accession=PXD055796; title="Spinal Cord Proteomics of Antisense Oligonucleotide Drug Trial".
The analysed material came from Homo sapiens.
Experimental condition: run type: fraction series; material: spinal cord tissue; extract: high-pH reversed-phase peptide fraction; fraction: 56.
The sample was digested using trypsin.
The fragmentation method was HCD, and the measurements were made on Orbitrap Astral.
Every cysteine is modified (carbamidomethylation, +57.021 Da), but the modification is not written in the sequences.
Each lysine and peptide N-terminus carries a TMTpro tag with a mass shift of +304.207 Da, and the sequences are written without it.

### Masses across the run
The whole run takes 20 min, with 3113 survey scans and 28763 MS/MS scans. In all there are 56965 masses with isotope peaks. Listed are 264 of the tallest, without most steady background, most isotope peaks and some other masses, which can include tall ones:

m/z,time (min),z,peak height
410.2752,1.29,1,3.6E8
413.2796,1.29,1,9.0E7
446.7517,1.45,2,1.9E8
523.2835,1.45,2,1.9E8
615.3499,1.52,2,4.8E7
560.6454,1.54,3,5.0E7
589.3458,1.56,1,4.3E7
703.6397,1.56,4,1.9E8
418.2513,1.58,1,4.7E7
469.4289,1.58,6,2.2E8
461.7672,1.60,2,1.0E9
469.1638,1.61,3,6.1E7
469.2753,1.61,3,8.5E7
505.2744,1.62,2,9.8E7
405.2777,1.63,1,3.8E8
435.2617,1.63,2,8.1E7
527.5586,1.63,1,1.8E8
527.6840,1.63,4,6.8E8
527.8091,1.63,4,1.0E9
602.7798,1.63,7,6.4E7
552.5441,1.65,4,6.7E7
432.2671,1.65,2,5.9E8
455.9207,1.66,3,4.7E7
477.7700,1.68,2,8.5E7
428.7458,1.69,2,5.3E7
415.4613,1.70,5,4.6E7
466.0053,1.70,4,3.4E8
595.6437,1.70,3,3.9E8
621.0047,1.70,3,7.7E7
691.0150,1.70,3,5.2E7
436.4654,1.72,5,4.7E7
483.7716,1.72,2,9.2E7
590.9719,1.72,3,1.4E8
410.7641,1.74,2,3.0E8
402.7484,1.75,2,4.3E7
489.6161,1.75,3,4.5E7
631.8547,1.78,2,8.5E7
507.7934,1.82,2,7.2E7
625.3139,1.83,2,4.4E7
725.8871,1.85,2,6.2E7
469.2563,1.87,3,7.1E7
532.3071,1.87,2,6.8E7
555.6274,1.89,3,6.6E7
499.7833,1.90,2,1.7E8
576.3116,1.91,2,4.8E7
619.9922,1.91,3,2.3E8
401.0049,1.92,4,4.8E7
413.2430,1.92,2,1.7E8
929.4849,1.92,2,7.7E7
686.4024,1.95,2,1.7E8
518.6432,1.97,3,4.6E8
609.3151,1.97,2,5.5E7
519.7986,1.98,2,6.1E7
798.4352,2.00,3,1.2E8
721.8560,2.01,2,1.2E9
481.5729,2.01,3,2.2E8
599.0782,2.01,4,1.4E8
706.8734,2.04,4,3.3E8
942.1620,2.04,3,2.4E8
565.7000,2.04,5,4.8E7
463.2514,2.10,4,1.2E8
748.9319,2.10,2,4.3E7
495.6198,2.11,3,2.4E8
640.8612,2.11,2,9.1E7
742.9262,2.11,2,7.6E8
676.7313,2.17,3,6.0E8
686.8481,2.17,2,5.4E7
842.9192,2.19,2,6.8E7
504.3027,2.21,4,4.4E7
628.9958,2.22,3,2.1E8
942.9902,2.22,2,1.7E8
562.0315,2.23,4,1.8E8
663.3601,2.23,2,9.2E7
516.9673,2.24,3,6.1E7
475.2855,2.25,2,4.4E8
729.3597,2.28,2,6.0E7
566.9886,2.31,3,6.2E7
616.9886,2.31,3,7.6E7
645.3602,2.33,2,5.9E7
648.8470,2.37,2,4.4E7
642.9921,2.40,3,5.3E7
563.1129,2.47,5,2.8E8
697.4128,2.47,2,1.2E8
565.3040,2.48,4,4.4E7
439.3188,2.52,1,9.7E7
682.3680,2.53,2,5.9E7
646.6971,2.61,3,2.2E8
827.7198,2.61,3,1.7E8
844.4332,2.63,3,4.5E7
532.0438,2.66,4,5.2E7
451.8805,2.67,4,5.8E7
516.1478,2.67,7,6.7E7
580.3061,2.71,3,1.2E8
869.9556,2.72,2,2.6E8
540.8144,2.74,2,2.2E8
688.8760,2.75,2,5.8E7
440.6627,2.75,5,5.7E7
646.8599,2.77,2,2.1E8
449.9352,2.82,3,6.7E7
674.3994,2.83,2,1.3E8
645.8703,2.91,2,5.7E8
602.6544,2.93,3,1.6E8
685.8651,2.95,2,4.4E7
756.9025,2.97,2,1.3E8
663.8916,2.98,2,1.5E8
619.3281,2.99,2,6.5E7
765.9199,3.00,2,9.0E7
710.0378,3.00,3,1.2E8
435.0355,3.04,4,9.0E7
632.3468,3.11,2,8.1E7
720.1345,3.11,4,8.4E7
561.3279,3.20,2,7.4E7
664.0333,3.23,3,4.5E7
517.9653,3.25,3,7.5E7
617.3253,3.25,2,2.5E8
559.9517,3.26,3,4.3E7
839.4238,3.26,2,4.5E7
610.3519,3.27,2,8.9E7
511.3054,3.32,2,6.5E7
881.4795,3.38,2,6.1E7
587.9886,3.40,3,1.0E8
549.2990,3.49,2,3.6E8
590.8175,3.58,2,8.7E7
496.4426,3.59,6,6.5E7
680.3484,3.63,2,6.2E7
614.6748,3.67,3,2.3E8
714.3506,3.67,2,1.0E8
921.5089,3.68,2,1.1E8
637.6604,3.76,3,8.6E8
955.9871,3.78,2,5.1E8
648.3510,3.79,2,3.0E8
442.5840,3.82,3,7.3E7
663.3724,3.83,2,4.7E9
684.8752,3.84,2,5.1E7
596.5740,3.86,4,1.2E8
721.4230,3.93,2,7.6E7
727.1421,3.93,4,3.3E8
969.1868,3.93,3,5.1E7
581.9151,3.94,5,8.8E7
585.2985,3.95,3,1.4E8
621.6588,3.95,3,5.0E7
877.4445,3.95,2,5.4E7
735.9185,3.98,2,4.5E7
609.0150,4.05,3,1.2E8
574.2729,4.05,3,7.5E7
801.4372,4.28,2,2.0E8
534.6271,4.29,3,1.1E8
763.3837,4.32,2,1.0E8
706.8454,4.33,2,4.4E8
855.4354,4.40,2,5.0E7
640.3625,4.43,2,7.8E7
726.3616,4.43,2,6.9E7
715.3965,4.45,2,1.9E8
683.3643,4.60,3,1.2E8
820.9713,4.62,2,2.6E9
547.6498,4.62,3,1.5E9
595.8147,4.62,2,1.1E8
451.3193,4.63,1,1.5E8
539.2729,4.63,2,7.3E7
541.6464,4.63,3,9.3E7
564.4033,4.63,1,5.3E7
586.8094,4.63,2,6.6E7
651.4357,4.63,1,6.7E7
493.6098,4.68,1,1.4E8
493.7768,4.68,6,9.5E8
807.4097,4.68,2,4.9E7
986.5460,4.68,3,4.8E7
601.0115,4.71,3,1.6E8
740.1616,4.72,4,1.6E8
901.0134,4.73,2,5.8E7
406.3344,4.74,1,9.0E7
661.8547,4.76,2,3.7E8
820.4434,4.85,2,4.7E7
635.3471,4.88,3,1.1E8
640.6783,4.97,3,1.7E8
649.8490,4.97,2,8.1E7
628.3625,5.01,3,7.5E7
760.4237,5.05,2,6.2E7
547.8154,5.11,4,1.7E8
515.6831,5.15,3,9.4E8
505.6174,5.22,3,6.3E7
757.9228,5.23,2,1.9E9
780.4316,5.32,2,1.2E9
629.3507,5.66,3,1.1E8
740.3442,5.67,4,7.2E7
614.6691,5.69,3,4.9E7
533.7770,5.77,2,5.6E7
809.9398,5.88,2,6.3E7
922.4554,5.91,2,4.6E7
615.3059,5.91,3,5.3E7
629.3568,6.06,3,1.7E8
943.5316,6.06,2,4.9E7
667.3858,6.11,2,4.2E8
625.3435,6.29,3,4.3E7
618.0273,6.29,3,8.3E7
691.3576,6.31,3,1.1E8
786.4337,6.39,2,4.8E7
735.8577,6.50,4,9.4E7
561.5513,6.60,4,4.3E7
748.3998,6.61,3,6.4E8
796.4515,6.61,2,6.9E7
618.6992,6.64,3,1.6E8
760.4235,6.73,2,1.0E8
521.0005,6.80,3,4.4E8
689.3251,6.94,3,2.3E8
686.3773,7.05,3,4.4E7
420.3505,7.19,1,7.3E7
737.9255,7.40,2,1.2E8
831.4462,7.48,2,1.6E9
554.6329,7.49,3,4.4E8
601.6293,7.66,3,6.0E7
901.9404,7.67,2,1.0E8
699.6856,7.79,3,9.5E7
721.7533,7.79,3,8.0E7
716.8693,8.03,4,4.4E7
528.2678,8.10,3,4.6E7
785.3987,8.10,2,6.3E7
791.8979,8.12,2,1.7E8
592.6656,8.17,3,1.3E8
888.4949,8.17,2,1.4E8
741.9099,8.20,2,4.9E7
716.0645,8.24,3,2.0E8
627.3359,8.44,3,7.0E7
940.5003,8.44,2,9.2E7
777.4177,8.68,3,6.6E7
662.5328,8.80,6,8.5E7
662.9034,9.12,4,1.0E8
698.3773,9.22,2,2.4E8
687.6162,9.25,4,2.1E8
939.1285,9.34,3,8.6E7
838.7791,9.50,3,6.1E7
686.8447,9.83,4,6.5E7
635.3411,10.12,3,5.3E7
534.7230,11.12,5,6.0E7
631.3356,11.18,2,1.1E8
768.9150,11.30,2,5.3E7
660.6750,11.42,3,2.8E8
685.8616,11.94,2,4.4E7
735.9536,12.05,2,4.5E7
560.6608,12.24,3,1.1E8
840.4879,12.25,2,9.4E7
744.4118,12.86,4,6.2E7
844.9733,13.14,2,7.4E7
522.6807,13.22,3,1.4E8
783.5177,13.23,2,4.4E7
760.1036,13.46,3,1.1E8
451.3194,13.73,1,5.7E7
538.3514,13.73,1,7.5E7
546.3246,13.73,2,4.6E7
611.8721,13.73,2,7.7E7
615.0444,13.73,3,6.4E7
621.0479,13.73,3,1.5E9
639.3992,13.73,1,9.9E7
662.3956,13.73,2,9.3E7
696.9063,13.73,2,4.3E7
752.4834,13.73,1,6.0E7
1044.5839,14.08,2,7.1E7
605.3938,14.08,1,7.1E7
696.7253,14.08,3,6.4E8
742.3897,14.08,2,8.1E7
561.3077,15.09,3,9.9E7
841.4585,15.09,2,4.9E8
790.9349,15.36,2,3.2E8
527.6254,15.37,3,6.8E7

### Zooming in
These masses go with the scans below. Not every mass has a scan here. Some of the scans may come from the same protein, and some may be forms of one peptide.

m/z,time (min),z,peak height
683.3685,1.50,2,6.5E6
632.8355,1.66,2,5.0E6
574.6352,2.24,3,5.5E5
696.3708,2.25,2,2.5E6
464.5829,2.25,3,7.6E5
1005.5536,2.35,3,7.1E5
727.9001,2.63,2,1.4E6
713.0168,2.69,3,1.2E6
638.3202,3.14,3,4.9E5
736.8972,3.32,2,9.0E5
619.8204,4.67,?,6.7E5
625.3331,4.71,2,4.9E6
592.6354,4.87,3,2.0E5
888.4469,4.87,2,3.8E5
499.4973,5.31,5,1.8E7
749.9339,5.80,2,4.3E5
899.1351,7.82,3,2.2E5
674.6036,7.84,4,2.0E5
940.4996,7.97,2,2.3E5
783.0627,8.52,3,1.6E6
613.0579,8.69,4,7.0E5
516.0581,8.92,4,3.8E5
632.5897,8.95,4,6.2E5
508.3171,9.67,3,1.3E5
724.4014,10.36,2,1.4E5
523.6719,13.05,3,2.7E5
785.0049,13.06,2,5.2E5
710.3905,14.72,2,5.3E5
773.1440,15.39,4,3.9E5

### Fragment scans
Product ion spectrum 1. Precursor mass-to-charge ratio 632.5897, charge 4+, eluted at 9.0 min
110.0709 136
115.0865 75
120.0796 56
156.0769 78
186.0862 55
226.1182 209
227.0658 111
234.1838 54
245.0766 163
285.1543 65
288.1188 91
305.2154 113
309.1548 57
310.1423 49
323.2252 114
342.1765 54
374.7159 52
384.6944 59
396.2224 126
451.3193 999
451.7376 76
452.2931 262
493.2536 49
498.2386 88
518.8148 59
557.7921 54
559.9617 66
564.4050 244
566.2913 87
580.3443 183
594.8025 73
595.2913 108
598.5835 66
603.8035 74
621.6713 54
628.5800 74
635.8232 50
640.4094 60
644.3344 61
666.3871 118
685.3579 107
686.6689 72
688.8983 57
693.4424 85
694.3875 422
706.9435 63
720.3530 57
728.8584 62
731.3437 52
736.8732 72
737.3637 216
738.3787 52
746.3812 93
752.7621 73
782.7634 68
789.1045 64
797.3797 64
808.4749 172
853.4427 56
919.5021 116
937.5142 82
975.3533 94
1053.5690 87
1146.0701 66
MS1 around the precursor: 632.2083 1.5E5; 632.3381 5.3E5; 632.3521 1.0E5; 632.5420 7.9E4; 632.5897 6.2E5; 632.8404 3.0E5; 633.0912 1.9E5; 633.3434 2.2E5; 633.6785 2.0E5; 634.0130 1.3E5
Interpreted peaks: 451.3193 [y1], 694.3875 [b3], 564.4050 [y2], 580.3443 [b2], 808.4749 [y4], 396.2224 [y4-NH3++], 666.3871 [a3], 919.5021 [b5], 305.2154 [whole tag], 288.1188 [internal TEG], 693.4424 [y3], 937.5142 [y5], 285.1543 [internal VNA], 120.0796 [Imm-F], 342.1765 [internal GVNA]
Ranked matches:
#1 FQNPQTEGVNAVEDEIK selected as M+1 - very high
Source protein: AP2-associated protein kinase 1 (AAK1, Q2M2I8)

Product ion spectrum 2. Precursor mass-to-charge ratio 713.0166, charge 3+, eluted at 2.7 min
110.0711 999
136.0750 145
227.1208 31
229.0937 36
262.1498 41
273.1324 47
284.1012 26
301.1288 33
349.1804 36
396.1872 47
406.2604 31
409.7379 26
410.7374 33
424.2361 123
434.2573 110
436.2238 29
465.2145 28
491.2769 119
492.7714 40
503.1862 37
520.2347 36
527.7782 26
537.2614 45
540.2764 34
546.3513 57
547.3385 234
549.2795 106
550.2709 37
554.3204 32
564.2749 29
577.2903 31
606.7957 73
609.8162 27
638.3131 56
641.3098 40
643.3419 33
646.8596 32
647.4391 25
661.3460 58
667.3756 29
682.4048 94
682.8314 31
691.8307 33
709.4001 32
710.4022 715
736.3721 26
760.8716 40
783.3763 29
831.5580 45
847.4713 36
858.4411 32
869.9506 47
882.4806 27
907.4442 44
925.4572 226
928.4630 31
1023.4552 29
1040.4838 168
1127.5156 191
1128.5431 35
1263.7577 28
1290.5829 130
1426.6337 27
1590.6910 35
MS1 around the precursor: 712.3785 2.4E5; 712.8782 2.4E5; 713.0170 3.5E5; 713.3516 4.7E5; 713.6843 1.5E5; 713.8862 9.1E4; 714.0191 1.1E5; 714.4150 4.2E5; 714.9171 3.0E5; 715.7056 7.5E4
Interpreted peaks: 110.0711 [Imm-H], 710.4022 [b3], 547.3385 [b2], 925.4572 [y9], 1127.5156 [y11], 1040.4838 [y10], 136.0750 [Imm-Y], 1290.5829 [y12], 424.2361 [b4++], 434.2573 [b1], 549.2795 [b6++], 682.4048 [a3], 606.7957 [b7++], 638.3131 [y6], 273.1324 [internal YH-CO], 537.2614 [y5], 907.4442 [y9-H2O], 262.1498 [y2], 641.3098 [b8-H2O++], 503.1862 [internal HYSD], 349.1804 [y3], 520.2347 [y5-NH3], 847.4713 [b4], 1590.6910 [y14], 540.2764 [b6-H2O++], 301.1288 [internal YH], 691.8307 [b9-H2O++], 406.2604 [a1], 1023.4552 [y10-NH3]
Ranked matches:
#1 ELYHYSDSTVTSTSSR - very high
Source protein: Nidogen-2 (NID2, Q14112)

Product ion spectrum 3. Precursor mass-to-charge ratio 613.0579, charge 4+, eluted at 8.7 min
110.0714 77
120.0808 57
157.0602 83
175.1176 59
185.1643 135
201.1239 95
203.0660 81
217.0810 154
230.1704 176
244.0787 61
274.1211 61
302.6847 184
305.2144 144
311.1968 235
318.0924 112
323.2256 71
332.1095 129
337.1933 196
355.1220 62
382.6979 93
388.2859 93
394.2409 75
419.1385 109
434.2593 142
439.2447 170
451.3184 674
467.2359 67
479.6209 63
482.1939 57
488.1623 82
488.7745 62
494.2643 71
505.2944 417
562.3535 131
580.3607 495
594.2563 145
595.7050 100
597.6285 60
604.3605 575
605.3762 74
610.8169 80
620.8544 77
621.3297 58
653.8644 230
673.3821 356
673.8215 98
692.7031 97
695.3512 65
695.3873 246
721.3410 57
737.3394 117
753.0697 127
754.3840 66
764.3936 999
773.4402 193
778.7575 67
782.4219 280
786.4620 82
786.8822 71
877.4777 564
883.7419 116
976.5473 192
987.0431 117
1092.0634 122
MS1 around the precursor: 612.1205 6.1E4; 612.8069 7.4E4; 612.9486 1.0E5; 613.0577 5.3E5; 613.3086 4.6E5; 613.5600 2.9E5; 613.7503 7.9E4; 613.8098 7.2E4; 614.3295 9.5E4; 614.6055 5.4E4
Interpreted peaks: 764.3936 [b4], 451.3184 [y1], 604.3605 [b3], 877.4777 [b5], 580.3607 [y2], 505.2944 [b2], 782.4219 [y4], 695.3873 [y3], 976.5473 [b6], 217.0810 [internal DT], 305.2144 [whole tag], 434.2593 [b1], 562.3535 [y2-H2O], 332.1095 [internal DDT], 737.3394 [y10++], 318.0924 [internal SDD], 419.1385 [internal SDDT], 201.1239 [internal LS], 203.0660 [internal SD], 786.8822 [y11++], 274.1211 [internal CI]
Ranked matches:
#1 EAVCIVLSDDTCSDEK - very high
Source protein: Transitional endoplasmic reticulum ATPase (VCP, P55072)

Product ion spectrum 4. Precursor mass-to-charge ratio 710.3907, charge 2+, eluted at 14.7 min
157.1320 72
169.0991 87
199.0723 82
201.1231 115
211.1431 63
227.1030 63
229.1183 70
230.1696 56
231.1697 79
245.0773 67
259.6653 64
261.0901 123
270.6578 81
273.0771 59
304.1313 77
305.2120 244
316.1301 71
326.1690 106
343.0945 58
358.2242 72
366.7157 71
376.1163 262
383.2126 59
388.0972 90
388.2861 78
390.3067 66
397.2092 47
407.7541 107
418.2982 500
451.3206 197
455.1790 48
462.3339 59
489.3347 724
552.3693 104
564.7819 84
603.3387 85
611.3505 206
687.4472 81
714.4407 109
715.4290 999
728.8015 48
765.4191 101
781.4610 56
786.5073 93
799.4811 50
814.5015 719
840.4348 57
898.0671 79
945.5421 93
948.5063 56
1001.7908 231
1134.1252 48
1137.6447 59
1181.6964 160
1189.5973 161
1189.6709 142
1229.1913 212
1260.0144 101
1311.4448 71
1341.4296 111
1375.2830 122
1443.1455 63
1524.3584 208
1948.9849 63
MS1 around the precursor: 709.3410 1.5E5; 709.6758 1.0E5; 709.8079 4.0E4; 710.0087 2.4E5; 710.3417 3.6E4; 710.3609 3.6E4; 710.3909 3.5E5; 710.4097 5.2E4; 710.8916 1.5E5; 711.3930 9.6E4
Interpreted peaks: 715.4290 [b4], 489.3347 [b2], 814.5015 [b5], 418.2982 [b1], 376.1163 [internal MED], 305.2120 [whole tag], 1189.5973 [b8], 326.1690 [internal PEV], 786.5073 [a5], 945.5421 [b6], 231.1697 [y2], 390.3067 [a1], 397.2092 [internal APEV]
Ranked matches:
#1 LAPEVMEDLV - very high
Source protein: Visinin-like protein 1 (VSNL1, P62760)

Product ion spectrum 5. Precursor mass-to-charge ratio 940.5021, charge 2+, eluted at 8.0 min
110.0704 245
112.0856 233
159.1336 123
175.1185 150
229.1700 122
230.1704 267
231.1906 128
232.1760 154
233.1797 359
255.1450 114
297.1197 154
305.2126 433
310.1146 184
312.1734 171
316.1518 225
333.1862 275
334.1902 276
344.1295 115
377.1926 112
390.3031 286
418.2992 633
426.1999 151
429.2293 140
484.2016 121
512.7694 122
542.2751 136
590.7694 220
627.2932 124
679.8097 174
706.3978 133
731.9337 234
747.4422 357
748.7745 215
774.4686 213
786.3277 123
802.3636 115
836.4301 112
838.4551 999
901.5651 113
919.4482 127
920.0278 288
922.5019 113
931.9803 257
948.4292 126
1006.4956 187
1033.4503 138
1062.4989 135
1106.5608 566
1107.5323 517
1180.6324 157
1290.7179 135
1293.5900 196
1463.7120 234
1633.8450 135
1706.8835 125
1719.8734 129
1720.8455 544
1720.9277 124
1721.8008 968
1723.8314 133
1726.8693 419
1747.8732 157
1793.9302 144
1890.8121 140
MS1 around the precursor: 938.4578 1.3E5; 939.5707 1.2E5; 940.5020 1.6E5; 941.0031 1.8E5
Interpreted peaks: no ion series assigned
Ranked matches: not identified

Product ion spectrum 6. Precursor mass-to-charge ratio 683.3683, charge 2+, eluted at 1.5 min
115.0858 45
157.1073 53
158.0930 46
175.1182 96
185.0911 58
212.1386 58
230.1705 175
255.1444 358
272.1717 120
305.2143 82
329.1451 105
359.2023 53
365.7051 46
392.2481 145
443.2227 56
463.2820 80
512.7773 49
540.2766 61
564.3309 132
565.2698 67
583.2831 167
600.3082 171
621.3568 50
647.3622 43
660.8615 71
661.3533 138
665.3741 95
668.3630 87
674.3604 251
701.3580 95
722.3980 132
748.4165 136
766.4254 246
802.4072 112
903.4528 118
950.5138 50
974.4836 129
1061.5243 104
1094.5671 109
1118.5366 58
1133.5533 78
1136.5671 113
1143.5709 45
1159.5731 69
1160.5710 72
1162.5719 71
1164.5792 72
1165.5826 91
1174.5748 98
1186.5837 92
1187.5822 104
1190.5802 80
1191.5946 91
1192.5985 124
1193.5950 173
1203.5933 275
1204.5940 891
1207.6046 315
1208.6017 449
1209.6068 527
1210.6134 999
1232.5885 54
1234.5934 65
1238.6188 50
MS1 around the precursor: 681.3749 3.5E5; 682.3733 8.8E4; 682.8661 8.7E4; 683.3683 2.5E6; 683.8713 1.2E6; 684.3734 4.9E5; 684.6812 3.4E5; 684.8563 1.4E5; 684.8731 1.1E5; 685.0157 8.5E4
Interpreted peaks: 255.1444 [y2-NH3], 674.3604 [precursor-H2O++], 766.4254 [b5], 1193.5950 [b10 iso2], 600.3082 [y6], 583.2831 [y6-NH3], 392.2481 [b1], 748.4165 [b5-H2O], 564.3309 [b3], 974.4836 [y10], 1192.5985 [b10 iso1], 272.1717 [y2], 903.4528 [y9], 802.4072 [y8], 1094.5671 [b9], 329.1451 [internal PSGS], 175.1182 [y1], 701.3580 [y7], 665.3741 [b4], 1191.5946 [b10], 305.2143 [whole tag], 463.2820 [b2], 443.2227 [y9-H2O++], 157.1073 [y1-H2O], 359.2023 [y3], 950.5138 [b7], 158.0930 [y1-NH3], 647.3622 [b4-H2O]
Ranked matches:
#1 SATTTPSGSPR - very high
Source protein: AP2-associated protein kinase 1 (AAK1, Q2M2I8)

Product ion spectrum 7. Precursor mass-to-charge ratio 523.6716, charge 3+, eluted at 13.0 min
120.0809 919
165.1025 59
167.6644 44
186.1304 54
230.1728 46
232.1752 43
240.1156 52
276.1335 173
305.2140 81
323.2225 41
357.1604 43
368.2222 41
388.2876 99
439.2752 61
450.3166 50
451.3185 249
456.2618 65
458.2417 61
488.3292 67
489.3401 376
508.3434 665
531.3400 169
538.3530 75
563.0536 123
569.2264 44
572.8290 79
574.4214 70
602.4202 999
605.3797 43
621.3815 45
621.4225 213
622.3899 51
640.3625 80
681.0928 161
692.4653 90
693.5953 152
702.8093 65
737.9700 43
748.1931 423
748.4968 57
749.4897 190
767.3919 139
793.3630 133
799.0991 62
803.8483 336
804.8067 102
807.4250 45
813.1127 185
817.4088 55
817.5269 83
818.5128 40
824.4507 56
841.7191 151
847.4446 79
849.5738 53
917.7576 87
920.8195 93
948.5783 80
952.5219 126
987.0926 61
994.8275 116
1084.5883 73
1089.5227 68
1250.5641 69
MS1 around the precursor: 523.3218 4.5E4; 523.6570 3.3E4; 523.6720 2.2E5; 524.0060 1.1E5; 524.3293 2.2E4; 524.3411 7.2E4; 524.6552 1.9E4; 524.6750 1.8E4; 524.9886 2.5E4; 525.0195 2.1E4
Interpreted peaks: 602.4202 [b3], 120.0809 [Imm-F], 508.3434 [y2], 489.3401 [b2], 451.3185 [y1], 621.4225 [y3], 749.4897 [b4], 276.1335 [internal FQ], 692.4653 [y4], 305.2140 [whole tag], 948.5783 [b6], 574.4214 [a3]
Ranked matches:
#1 LALFQAIGK - very high
Source protein: Epiplakin (EPPK1, P58107)

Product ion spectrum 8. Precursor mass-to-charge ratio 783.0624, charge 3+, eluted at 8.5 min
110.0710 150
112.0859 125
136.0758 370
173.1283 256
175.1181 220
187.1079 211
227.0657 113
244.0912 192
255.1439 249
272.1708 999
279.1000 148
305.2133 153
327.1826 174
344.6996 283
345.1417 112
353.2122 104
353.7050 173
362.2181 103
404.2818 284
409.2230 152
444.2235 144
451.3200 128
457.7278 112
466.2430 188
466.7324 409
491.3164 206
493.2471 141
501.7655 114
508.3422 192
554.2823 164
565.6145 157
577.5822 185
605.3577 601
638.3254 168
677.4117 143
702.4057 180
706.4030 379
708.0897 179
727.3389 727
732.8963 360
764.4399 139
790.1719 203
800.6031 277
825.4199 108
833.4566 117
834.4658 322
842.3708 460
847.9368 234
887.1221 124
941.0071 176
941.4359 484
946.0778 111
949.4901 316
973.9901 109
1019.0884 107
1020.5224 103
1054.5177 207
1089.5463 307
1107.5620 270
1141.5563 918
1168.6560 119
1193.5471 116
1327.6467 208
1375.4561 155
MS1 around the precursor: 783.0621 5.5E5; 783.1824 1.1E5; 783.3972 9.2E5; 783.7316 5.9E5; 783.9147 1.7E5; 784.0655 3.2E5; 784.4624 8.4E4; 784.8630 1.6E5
Interpreted peaks: 272.1708 [y2], 1141.5563 [y9], 727.3389 [y5], 605.3577 [b3], 941.4359 [y7], 842.3708 [y6], 706.4030 [b4], 136.0758 [Imm-Y], 834.4658 [b5], 949.4901 [b6], 1089.5463 [b8-H2O], 404.2818 [b1], 1107.5620 [b8], 255.1439 [y2-NH3], 175.1181 [y1], 187.1079 [internal SV], 1327.6467 [y11], 1054.5177 [y8], 491.3164 [b2], 244.0912 [internal QD], 305.2133 [whole tag], 112.0859 [Imm-R-NH3], 345.1417 [internal TQD], 1020.5224 [b7]
Ranked matches:
#1 VSNTQDASVSIVDYYEPR - very high
Source protein: CD109 antigen (CD109, Q6YHK3)

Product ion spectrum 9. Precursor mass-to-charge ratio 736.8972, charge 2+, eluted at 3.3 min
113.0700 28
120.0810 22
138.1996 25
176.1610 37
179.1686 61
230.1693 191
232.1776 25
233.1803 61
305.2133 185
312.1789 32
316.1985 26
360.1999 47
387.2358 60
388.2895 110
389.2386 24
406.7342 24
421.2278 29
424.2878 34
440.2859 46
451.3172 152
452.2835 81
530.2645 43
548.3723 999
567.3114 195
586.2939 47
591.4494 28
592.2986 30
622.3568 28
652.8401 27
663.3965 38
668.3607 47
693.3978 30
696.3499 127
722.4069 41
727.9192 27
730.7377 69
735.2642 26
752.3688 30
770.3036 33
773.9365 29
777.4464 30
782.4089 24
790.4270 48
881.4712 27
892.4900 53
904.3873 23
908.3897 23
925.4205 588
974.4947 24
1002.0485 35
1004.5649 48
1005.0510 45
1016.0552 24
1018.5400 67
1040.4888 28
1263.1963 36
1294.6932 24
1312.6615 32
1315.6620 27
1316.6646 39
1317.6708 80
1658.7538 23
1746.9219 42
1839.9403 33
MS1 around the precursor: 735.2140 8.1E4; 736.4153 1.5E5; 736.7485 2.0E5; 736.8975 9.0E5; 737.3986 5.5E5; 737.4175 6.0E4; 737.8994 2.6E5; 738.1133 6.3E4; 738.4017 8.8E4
Interpreted peaks: 548.3723 [y2], 925.4205 [b5], 567.3114 [b2], 305.2133 [whole tag], 451.3172 [y1], 696.3499 [b3], 452.2835 [b1], 668.3607 [a3], 663.3965 [y3], 424.2878 [a1], 777.4464 [y4], 908.3897 [b5-NH3], 120.0810 [Imm-F]
Ranked matches:
#1 FDENDPK - very high
Source protein: Rab GDP dissociation inhibitor alpha (GDI1, P31150)

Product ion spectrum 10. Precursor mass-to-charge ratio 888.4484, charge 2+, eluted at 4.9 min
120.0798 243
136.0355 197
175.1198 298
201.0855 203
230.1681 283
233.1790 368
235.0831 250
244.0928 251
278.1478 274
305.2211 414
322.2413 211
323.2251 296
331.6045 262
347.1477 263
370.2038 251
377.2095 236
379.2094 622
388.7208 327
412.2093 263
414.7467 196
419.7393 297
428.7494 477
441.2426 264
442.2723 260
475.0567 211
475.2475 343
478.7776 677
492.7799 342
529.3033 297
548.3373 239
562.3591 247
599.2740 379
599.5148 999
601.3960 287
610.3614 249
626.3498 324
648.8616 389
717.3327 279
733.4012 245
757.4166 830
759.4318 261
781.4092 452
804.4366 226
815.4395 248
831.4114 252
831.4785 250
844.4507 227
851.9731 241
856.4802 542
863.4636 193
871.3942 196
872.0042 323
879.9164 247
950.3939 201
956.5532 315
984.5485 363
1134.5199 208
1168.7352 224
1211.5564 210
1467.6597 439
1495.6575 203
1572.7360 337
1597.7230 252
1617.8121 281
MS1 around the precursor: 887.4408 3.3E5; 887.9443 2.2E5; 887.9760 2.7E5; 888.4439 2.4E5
Interpreted peaks: 757.4166 [b4], 856.4802 [b5], 648.8616 [b9++], 984.5485 [b6], 492.7799 [b6++], 529.3033 [b2], 442.2723 [b1], 244.0928 [y2-H2O], 610.3614 [b3-H2O]
Ranked matches:
#1 HSVEVQVNVMSEN - very high
Source protein: Cytosolic acyl coenzyme A thioester hydrolase (ACOT7, O00154)

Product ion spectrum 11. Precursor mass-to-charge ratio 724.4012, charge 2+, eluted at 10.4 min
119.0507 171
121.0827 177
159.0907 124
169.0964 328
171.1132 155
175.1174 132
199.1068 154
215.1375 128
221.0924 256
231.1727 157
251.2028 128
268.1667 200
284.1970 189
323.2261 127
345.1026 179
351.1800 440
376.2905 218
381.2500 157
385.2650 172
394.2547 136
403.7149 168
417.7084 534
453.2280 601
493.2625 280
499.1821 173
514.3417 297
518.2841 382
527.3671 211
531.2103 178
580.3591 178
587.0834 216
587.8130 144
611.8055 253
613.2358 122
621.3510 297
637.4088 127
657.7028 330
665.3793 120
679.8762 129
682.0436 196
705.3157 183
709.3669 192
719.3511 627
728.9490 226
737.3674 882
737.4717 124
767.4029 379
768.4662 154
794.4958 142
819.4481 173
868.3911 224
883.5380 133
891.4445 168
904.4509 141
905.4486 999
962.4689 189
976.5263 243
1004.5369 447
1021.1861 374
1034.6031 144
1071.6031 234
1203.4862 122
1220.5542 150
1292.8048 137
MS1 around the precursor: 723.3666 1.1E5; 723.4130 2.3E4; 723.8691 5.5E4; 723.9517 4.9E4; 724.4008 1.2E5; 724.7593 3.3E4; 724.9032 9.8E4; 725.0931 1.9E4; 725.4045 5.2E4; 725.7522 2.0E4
Interpreted peaks: 905.4486 [b6], 737.3674 [b4], 719.3511 [b4-H2O], 1004.5369 [b7], 976.5263 [a7], 709.3669 [a4]
Ranked matches:
#1 EDTSPAVLGLAA - low
Source protein: Nidogen-2 (NID2, Q14112), if the peptide is right

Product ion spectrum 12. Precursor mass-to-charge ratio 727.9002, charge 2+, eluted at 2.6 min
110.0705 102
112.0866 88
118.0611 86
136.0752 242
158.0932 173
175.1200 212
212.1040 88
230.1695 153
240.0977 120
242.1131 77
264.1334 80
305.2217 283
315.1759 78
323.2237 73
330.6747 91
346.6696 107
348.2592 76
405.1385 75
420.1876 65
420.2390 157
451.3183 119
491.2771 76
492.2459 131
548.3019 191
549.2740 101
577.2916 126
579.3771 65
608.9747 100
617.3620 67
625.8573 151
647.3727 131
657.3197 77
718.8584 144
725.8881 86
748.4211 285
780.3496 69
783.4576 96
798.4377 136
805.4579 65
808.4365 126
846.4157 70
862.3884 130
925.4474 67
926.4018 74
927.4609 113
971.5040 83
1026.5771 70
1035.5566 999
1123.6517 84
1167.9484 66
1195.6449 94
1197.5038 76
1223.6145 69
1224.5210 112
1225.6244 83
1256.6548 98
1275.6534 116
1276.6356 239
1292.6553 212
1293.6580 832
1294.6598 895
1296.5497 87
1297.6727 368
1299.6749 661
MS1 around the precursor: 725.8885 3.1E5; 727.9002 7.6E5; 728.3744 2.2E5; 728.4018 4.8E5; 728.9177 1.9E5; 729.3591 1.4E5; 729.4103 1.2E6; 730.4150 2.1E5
Interpreted peaks: 1035.5566 [y8], 748.4211 [b4], 136.0752 [Imm-Y], 175.1200 [y1], 548.3019 [b2], 158.0932 [y1-NH3], 647.3727 [b3], 492.2459 [internal QVTY], 808.4365 [y6], 112.0866 [Imm-R-NH3], 420.1876 [internal YQQ]
Ranked matches:
#1 DQVTYQQLR - high
Source protein: Epiplakin (EPPK1, P58107)

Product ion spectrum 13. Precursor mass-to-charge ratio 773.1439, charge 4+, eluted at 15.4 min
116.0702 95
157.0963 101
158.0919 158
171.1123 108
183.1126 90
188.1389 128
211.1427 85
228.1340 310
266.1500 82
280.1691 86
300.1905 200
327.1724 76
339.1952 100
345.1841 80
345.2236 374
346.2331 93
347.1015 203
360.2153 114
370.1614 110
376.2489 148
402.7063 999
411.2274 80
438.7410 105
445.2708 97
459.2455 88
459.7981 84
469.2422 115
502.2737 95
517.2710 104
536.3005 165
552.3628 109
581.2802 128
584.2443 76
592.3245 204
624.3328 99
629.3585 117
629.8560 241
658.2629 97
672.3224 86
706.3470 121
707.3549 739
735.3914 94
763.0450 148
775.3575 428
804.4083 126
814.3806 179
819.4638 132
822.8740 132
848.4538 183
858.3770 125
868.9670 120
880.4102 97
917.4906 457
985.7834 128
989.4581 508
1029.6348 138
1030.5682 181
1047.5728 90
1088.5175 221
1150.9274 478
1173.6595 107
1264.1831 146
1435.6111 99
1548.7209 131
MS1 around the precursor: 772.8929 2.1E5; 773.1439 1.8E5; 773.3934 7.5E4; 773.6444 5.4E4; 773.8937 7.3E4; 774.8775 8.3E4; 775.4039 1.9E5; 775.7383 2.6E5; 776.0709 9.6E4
Interpreted peaks: 707.3549 [b4], 989.4581 [y9], 917.4906 [b6], 775.3575 [y7], 345.2236 [y3], 1088.5175 [y10], 592.3245 [b3], 347.1015 [internal GCE], 300.1905 [internal LVS], 1030.5682 [b7], 814.3806 [y15-NH3++], 158.0919 [y1-NH3], 376.2489 [b1], 822.8740 [y15++], 804.4083 [b5], 517.2710 [y5], 445.2708 [b2-H2O]
Ranked matches:
#1 ASEDPLLNLVSPLGCEVDVEEGDLGR selected as M+2 - high
Source protein: Probable aminopeptidase NPEPL1 (NPEPL1, Q8NDH3)

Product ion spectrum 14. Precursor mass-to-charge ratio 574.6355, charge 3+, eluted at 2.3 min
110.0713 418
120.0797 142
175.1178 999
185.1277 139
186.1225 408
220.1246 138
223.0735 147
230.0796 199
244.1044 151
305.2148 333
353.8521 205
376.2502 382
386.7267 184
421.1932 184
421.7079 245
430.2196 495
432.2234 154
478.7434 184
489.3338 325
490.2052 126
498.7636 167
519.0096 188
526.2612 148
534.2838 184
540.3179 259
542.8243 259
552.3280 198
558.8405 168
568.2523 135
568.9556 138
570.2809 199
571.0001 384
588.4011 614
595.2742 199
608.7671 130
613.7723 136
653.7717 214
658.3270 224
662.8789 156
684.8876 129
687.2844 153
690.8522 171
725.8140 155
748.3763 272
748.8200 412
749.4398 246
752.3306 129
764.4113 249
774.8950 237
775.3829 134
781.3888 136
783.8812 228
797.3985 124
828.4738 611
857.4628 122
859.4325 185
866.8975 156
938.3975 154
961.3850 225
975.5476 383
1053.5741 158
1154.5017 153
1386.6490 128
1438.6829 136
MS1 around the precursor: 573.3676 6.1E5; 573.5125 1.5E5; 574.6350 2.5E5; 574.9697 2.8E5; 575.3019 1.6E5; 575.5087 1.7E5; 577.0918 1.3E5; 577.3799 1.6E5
Interpreted peaks: 175.1178 [y1], 588.4011 [b3], 430.2196 [y7++], 376.2502 [b1], 305.2148 [whole tag], 489.3338 [b2], 421.7079 [y7-NH3++], 859.4325 [y7], 568.9556 [precursor-NH3+++], 608.7671 [y10-NH3++]
Ranked matches:
#1 ALVCDNVEDARR - low
Source protein: Structural maintenance of chromosomes protein 1A (SMC1A, Q14683), if the peptide is right

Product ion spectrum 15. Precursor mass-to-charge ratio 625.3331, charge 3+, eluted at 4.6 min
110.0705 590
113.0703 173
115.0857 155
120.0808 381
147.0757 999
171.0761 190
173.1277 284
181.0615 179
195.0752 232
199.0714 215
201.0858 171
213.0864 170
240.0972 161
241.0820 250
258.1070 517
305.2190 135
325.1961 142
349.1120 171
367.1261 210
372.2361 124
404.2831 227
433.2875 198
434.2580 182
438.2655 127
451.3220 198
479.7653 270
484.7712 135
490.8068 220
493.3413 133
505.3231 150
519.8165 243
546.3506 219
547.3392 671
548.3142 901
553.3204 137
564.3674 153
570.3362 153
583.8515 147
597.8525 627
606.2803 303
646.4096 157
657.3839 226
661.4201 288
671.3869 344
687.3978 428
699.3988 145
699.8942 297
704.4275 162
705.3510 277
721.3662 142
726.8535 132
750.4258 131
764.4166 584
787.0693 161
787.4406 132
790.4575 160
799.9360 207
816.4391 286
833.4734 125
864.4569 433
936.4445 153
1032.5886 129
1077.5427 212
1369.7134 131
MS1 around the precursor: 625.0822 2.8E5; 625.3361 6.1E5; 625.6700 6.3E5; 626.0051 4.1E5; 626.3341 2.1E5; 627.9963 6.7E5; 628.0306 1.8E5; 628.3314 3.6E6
Interpreted peaks: 147.0757 [y1], 548.3142 [b4++], 597.8525 [b5++], 764.4166 [b8++], 258.1070 [y2-H2O], 864.4569 [b10++], 120.0808 [Imm-F], 671.3869 [b6++], 699.8942 [b7++], 490.8068 [b3++], 799.9360 [b9++], 433.2875 [b2++]
Ranked matches:
#1 KQN[+0.9840]DVFGEAEQ - high
Source protein: Rab GDP dissociation inhibitor alpha (GDI1, P31150)

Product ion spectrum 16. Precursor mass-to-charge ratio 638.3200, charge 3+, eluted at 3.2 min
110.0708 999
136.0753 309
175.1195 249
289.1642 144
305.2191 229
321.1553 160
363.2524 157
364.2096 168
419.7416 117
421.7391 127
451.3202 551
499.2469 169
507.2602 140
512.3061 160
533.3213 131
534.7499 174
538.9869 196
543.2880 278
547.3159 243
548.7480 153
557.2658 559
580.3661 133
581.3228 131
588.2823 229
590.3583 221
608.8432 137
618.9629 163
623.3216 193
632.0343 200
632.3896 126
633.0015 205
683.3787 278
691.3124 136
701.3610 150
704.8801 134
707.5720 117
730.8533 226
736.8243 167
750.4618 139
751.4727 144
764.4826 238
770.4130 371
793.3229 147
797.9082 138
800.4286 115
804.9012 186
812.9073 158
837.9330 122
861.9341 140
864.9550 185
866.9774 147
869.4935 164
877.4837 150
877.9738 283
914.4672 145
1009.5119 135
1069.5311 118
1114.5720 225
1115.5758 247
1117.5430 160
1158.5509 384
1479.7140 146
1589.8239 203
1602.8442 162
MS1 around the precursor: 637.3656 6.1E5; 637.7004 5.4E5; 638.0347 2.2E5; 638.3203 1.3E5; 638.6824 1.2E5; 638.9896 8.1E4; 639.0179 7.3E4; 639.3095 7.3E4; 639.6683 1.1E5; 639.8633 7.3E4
Interpreted peaks: 110.0708 [Imm-H], 557.2658 [b8++], 1158.5509 [y9], 136.0753 [Imm-Y], 175.1195 [y1], 547.3159 [b3], 588.2823 [y4], 321.1553 [y2-NH3], 548.7480 [b8-NH3++], 701.3610 [y5], 914.4672 [y7], 800.4286 [y6]
Ranked matches:
#1 AGNAHDENVLSYYR - very high
Source protein: Inositol 1,4,5-trisphosphate-gated calcium channel ITPR3 (ITPR3, Q14573)

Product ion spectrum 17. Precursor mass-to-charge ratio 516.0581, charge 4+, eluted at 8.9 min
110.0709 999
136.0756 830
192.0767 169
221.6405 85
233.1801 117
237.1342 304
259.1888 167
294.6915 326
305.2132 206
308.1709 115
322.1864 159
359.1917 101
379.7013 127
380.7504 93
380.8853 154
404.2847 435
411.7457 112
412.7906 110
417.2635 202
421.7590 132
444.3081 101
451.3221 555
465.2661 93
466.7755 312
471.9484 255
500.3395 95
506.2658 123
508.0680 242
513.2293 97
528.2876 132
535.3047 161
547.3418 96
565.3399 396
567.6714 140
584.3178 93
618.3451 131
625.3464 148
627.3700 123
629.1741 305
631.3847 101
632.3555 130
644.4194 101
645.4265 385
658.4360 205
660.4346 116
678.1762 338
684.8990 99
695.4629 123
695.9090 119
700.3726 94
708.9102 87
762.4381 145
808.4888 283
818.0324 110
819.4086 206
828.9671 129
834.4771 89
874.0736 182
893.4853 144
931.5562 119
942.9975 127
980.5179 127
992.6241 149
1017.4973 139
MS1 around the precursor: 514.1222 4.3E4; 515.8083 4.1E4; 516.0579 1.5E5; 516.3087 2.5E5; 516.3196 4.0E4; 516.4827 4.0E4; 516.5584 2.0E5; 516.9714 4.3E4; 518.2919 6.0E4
Interpreted peaks: 110.0709 [Imm-H], 136.0756 [Imm-Y], 451.3221 [y1], 404.2847 [b1], 565.3399 [b7++], 645.4265 [b3], 294.6915 [y2++], 466.7755 [y6++], 237.1342 [internal HV], 808.4888 [b4], 305.2132 [whole tag], 535.3047 [y7++], 322.1864 [internal LAH], 380.8853 [y8+++], 992.6241 [b6], 762.4381 [y4], 627.3700 [y9++], 308.1709 [internal AHV], 684.8990 [b10-H2O++], 700.3726 [y10-NH3++], 708.9102 [y10++]
Ranked matches:
#1 VIQYLAHVASSHK - very high
Source protein: Myosin-10 (MYH10, P35580)

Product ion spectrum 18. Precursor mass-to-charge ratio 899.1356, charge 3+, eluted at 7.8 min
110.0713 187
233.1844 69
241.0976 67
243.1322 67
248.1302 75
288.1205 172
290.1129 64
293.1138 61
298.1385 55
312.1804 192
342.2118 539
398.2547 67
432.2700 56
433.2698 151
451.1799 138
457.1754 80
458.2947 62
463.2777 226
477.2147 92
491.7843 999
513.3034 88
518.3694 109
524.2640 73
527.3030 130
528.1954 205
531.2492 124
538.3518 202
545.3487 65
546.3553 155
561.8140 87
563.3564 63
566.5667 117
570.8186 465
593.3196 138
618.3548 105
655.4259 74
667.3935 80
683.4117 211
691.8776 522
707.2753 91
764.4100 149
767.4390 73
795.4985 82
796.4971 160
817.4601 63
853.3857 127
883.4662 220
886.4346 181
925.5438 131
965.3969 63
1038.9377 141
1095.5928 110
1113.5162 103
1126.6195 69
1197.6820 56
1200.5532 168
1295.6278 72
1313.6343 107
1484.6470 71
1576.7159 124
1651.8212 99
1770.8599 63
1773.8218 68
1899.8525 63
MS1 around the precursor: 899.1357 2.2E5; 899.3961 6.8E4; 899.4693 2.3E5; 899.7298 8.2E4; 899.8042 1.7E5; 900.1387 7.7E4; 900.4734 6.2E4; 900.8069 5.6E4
Interpreted peaks: 491.7843 [b6++], 342.2118 [b3++], 691.8776 [b10++], 570.8186 [b8++], 463.2777 [b5++], 883.4662 [y5], 683.4117 [b3], 538.3518 [y2], 110.0713 [Imm-H], 1200.5532 [y8], 796.4971 [b4], 546.3553 [b2], 433.2698 [b1], 925.5438 [b5], 527.3030 [b7++], 1313.6343 [y9], 618.3548 [b9-H2O++], 1113.5162 [y7], 561.8140 [b8-H2O++], 667.3935 [y3], 655.4259 [a3], 1295.6278 [y9-H2O], 243.1322 [internal LE], 1770.8599 [y14]
Ranked matches:
#1 QLHLEGASLELSDDDTESK - very high
Source protein: Myosin-10 (MYH10, P35580)

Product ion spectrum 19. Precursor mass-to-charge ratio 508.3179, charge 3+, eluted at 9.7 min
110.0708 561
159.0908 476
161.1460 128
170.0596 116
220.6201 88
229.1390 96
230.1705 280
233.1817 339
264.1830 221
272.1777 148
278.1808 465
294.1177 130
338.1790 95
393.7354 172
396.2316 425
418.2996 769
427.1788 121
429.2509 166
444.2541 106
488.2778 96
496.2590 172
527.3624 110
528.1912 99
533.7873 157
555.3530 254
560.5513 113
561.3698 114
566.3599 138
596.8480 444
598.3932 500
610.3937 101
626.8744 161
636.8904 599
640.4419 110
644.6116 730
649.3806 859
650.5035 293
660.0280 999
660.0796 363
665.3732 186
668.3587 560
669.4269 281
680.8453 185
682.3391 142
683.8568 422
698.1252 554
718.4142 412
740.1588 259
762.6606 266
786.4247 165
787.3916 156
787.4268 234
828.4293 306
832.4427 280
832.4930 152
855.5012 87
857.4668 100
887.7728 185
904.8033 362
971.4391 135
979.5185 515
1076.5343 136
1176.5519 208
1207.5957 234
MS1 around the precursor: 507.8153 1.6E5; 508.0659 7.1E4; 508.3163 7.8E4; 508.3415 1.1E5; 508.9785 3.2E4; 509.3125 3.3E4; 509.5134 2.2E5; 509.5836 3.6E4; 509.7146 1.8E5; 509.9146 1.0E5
Interpreted peaks: 418.2996 [b1], 110.0708 [Imm-H], 598.3932 [y2], 159.0908 [Imm-W], 278.1808 [b2++], 669.4269 [y3], 555.3530 [b2], 640.4419 [a3], 527.3624 [a2], 855.5012 [y4]
Ranked matches:
#1 LHLWAFK - high
Source protein: FH1/FH2 domain-containing protein 3 (FHOD3, Q2V2M9)

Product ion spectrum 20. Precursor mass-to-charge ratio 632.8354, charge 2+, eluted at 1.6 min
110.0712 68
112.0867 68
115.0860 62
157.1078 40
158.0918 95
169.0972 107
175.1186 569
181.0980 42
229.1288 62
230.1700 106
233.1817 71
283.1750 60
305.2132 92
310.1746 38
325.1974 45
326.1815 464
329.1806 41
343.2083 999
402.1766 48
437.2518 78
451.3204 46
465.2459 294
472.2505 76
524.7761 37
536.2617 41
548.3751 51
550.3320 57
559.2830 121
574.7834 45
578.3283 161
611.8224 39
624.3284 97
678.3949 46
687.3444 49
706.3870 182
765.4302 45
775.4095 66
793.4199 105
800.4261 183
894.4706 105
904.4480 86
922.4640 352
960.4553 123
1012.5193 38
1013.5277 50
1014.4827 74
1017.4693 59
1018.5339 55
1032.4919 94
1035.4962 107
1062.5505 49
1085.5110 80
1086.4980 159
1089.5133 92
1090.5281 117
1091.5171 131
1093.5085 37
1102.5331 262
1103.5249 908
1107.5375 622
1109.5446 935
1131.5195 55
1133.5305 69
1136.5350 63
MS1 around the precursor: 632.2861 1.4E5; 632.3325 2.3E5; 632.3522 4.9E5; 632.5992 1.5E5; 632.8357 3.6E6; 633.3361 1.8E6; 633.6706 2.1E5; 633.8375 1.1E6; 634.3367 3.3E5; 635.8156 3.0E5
Interpreted peaks: 343.2083 [y3], 175.1186 [y1], 326.1815 [y3-NH3], 922.4640 [b5], 465.2459 [b1], 800.4261 [y7], 706.3870 [b3], 578.3283 [b2], 559.2830 [y5], 169.0972 [internal PA], 793.4199 [b4], 894.4706 [a5], 158.0918 [y1-NH3], 305.2132 [whole tag], 904.4480 [b5-H2O], 437.2518 [a1], 472.2505 [y4], 112.0867 [Imm-R-NH3], 775.4095 [b4-H2O], 229.1288 [y2-NH3], 550.3320 [a2], 687.3444 [y6], 678.3949 [a3], 325.1974 [y3-H2O], 329.1806 [internal LQS], 157.1078 [y1-H2O]
Ranked matches:
#1 CLQSEPAR - very high
Source protein: Nuclear receptor-binding protein (NRBP1, Q9UHY1)

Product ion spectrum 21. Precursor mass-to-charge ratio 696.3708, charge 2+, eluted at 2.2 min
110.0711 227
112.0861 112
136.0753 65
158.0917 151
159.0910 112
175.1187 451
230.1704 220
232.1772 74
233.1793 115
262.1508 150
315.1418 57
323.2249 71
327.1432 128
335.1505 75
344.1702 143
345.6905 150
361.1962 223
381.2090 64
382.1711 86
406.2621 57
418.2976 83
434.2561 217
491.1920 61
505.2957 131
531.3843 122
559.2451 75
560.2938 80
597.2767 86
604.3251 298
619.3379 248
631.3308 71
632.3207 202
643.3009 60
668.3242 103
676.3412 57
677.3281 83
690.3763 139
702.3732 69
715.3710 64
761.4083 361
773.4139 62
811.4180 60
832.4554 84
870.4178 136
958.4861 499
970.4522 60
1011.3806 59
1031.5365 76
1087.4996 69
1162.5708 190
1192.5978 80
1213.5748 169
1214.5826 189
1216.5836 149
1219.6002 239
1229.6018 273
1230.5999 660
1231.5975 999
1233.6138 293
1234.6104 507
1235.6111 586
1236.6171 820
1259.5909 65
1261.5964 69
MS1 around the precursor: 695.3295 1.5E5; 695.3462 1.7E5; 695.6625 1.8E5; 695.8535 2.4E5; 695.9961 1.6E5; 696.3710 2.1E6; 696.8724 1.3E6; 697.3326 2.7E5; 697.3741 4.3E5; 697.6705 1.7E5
Interpreted peaks: 958.4861 [y9], 175.1187 [y1], 761.4083 [b5], 619.3379 [b3], 361.1962 [y2], 434.2561 [b1], 158.0917 [y1-NH3], 344.1702 [y2-NH3], 690.3763 [b4], 870.4178 [y8-NH3], 505.2957 [b2], 159.0910 [Imm-W], 112.0861 [Imm-R-NH3], 832.4554 [b6], 560.2938 [y4], 1031.5365 [b8], 631.3308 [y5], 702.3732 [y6], 773.4139 [y7], 406.2621 [a1]
Ranked matches:
#1 EANAAAAQWR - very high
Source protein: Homer protein homolog 3 (HOMER3, Q9NSC5)

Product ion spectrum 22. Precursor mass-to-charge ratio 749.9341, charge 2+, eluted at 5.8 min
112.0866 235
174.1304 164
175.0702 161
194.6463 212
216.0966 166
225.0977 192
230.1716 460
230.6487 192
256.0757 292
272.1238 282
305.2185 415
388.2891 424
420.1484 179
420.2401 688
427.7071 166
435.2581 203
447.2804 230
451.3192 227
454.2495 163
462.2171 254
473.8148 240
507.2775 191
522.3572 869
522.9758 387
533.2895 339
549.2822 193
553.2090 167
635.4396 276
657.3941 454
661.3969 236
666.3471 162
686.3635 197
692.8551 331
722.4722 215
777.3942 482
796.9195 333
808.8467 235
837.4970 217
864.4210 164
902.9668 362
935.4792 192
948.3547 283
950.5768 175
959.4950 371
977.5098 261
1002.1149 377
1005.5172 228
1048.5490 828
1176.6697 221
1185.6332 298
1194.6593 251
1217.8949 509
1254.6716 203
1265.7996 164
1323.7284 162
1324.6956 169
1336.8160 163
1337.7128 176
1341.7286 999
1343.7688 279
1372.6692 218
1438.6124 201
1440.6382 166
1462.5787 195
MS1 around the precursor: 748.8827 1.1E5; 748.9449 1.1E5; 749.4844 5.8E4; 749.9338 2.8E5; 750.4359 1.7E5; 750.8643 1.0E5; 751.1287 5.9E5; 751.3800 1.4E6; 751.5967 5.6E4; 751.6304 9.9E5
Interpreted peaks: 522.3572 [y2], 1048.5490 [b7], 420.2401 [b1], 777.3942 [b4], 959.4950 [b6-H2O], 635.4396 [y3], 977.5098 [b6], 451.3192 [y1], 837.4970 [y5], 722.4722 [y4], 549.2822 [b2], 950.5768 [y6], 864.4210 [b5]
Ranked matches:
#1 DELDSIAK - very high
Source protein: Transitional endoplasmic reticulum ATPase (VCP, P55072)

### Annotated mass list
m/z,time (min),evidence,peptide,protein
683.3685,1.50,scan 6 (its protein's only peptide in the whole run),SATTTPSGSPR,AAK1 (rests on one peptide)
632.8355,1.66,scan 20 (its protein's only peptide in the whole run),CLQSEPAR,NRBP1 (rests on one peptide)
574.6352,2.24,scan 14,ALVCDNVEDARR (uncertain),"SMC1A, if the peptide is right"
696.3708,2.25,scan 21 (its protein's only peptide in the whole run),EANAAAAQWR,HOMER3 (rests on one peptide)
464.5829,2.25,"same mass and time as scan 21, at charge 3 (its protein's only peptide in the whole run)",EANAAAAQWR,HOMER3 (rests on one peptide)
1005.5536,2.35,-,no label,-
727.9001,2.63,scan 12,DQVTYQQLR,EPPK1
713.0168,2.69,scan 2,ELYHYSDSTVTSTSSR,NID2
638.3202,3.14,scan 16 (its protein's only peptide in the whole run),AGNAHDENVLSYYR,ITPR3 (rests on one peptide)
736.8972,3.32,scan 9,FDENDPK,GDI1
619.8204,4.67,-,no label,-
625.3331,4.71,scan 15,KQN[+0.9840]DVFGEAEQ,GDI1
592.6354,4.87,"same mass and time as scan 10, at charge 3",HSVEVQVNVMSEN,ACOT7
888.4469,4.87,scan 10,HSVEVQVNVMSEN,ACOT7
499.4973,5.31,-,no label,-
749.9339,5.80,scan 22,DELDSIAK,VCP
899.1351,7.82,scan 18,QLHLEGASLELSDDDTESK,MYH10
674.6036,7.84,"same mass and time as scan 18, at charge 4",QLHLEGASLELSDDDTESK,MYH10
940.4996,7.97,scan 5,no label,-
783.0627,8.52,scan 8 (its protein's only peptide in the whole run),VSNTQDASVSIVDYYEPR,CD109 (rests on one peptide)
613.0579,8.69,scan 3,EAVCIVLSDDTCSDEK,VCP
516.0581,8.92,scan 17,VIQYLAHVASSHK,MYH10
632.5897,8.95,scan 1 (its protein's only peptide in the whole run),FQNPQTEGVNAVEDEIK selected as M+1,AAK1 (rests on one peptide)
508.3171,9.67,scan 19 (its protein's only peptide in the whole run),LHLWAFK,FHOD3 (rests on one peptide)
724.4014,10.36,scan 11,EDTSPAVLGLAA (uncertain),"NID2, if the peptide is right"
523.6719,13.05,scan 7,LALFQAIGK,EPPK1
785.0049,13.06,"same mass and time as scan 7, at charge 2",LALFQAIGK,EPPK1
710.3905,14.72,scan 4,LAPEVMEDLV,VSNL1
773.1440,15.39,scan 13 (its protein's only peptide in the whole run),ASEDPLLNLVSPLGCEVDVEEGDLGR selected as M+2,NPEPL1 (rests on one peptide)

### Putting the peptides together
- Scans 1 and 6: 2 peptides of AP2-associated protein kinase 1 (AAK1, Q2M2I8). These scans cover residues 202-218 and 670-680 of its 961 residues.
- Scans 3 and 22: 2 peptides of Transitional endoplasmic reticulum ATPase (VCP, P55072). These scans cover residues 66-81 and 577-584 of its 806 residues.
- Scans 7 and 12: 2 peptides of Epiplakin (EPPK1, P58107). These scans cover residues 131-139 and 1410-1418 of its 5088 residues.
- Scans 9 and 15: 2 peptides of Rab GDP dissociation inhibitor alpha (GDI1, P31150). These scans cover residues 150-156 and 437-447 of its 447 residues.
- Scans 17 and 18: 2 peptides of Myosin-10 (MYH10, P35580). These scans cover residues 191-203 and 1945-1963 of its 1976 residues.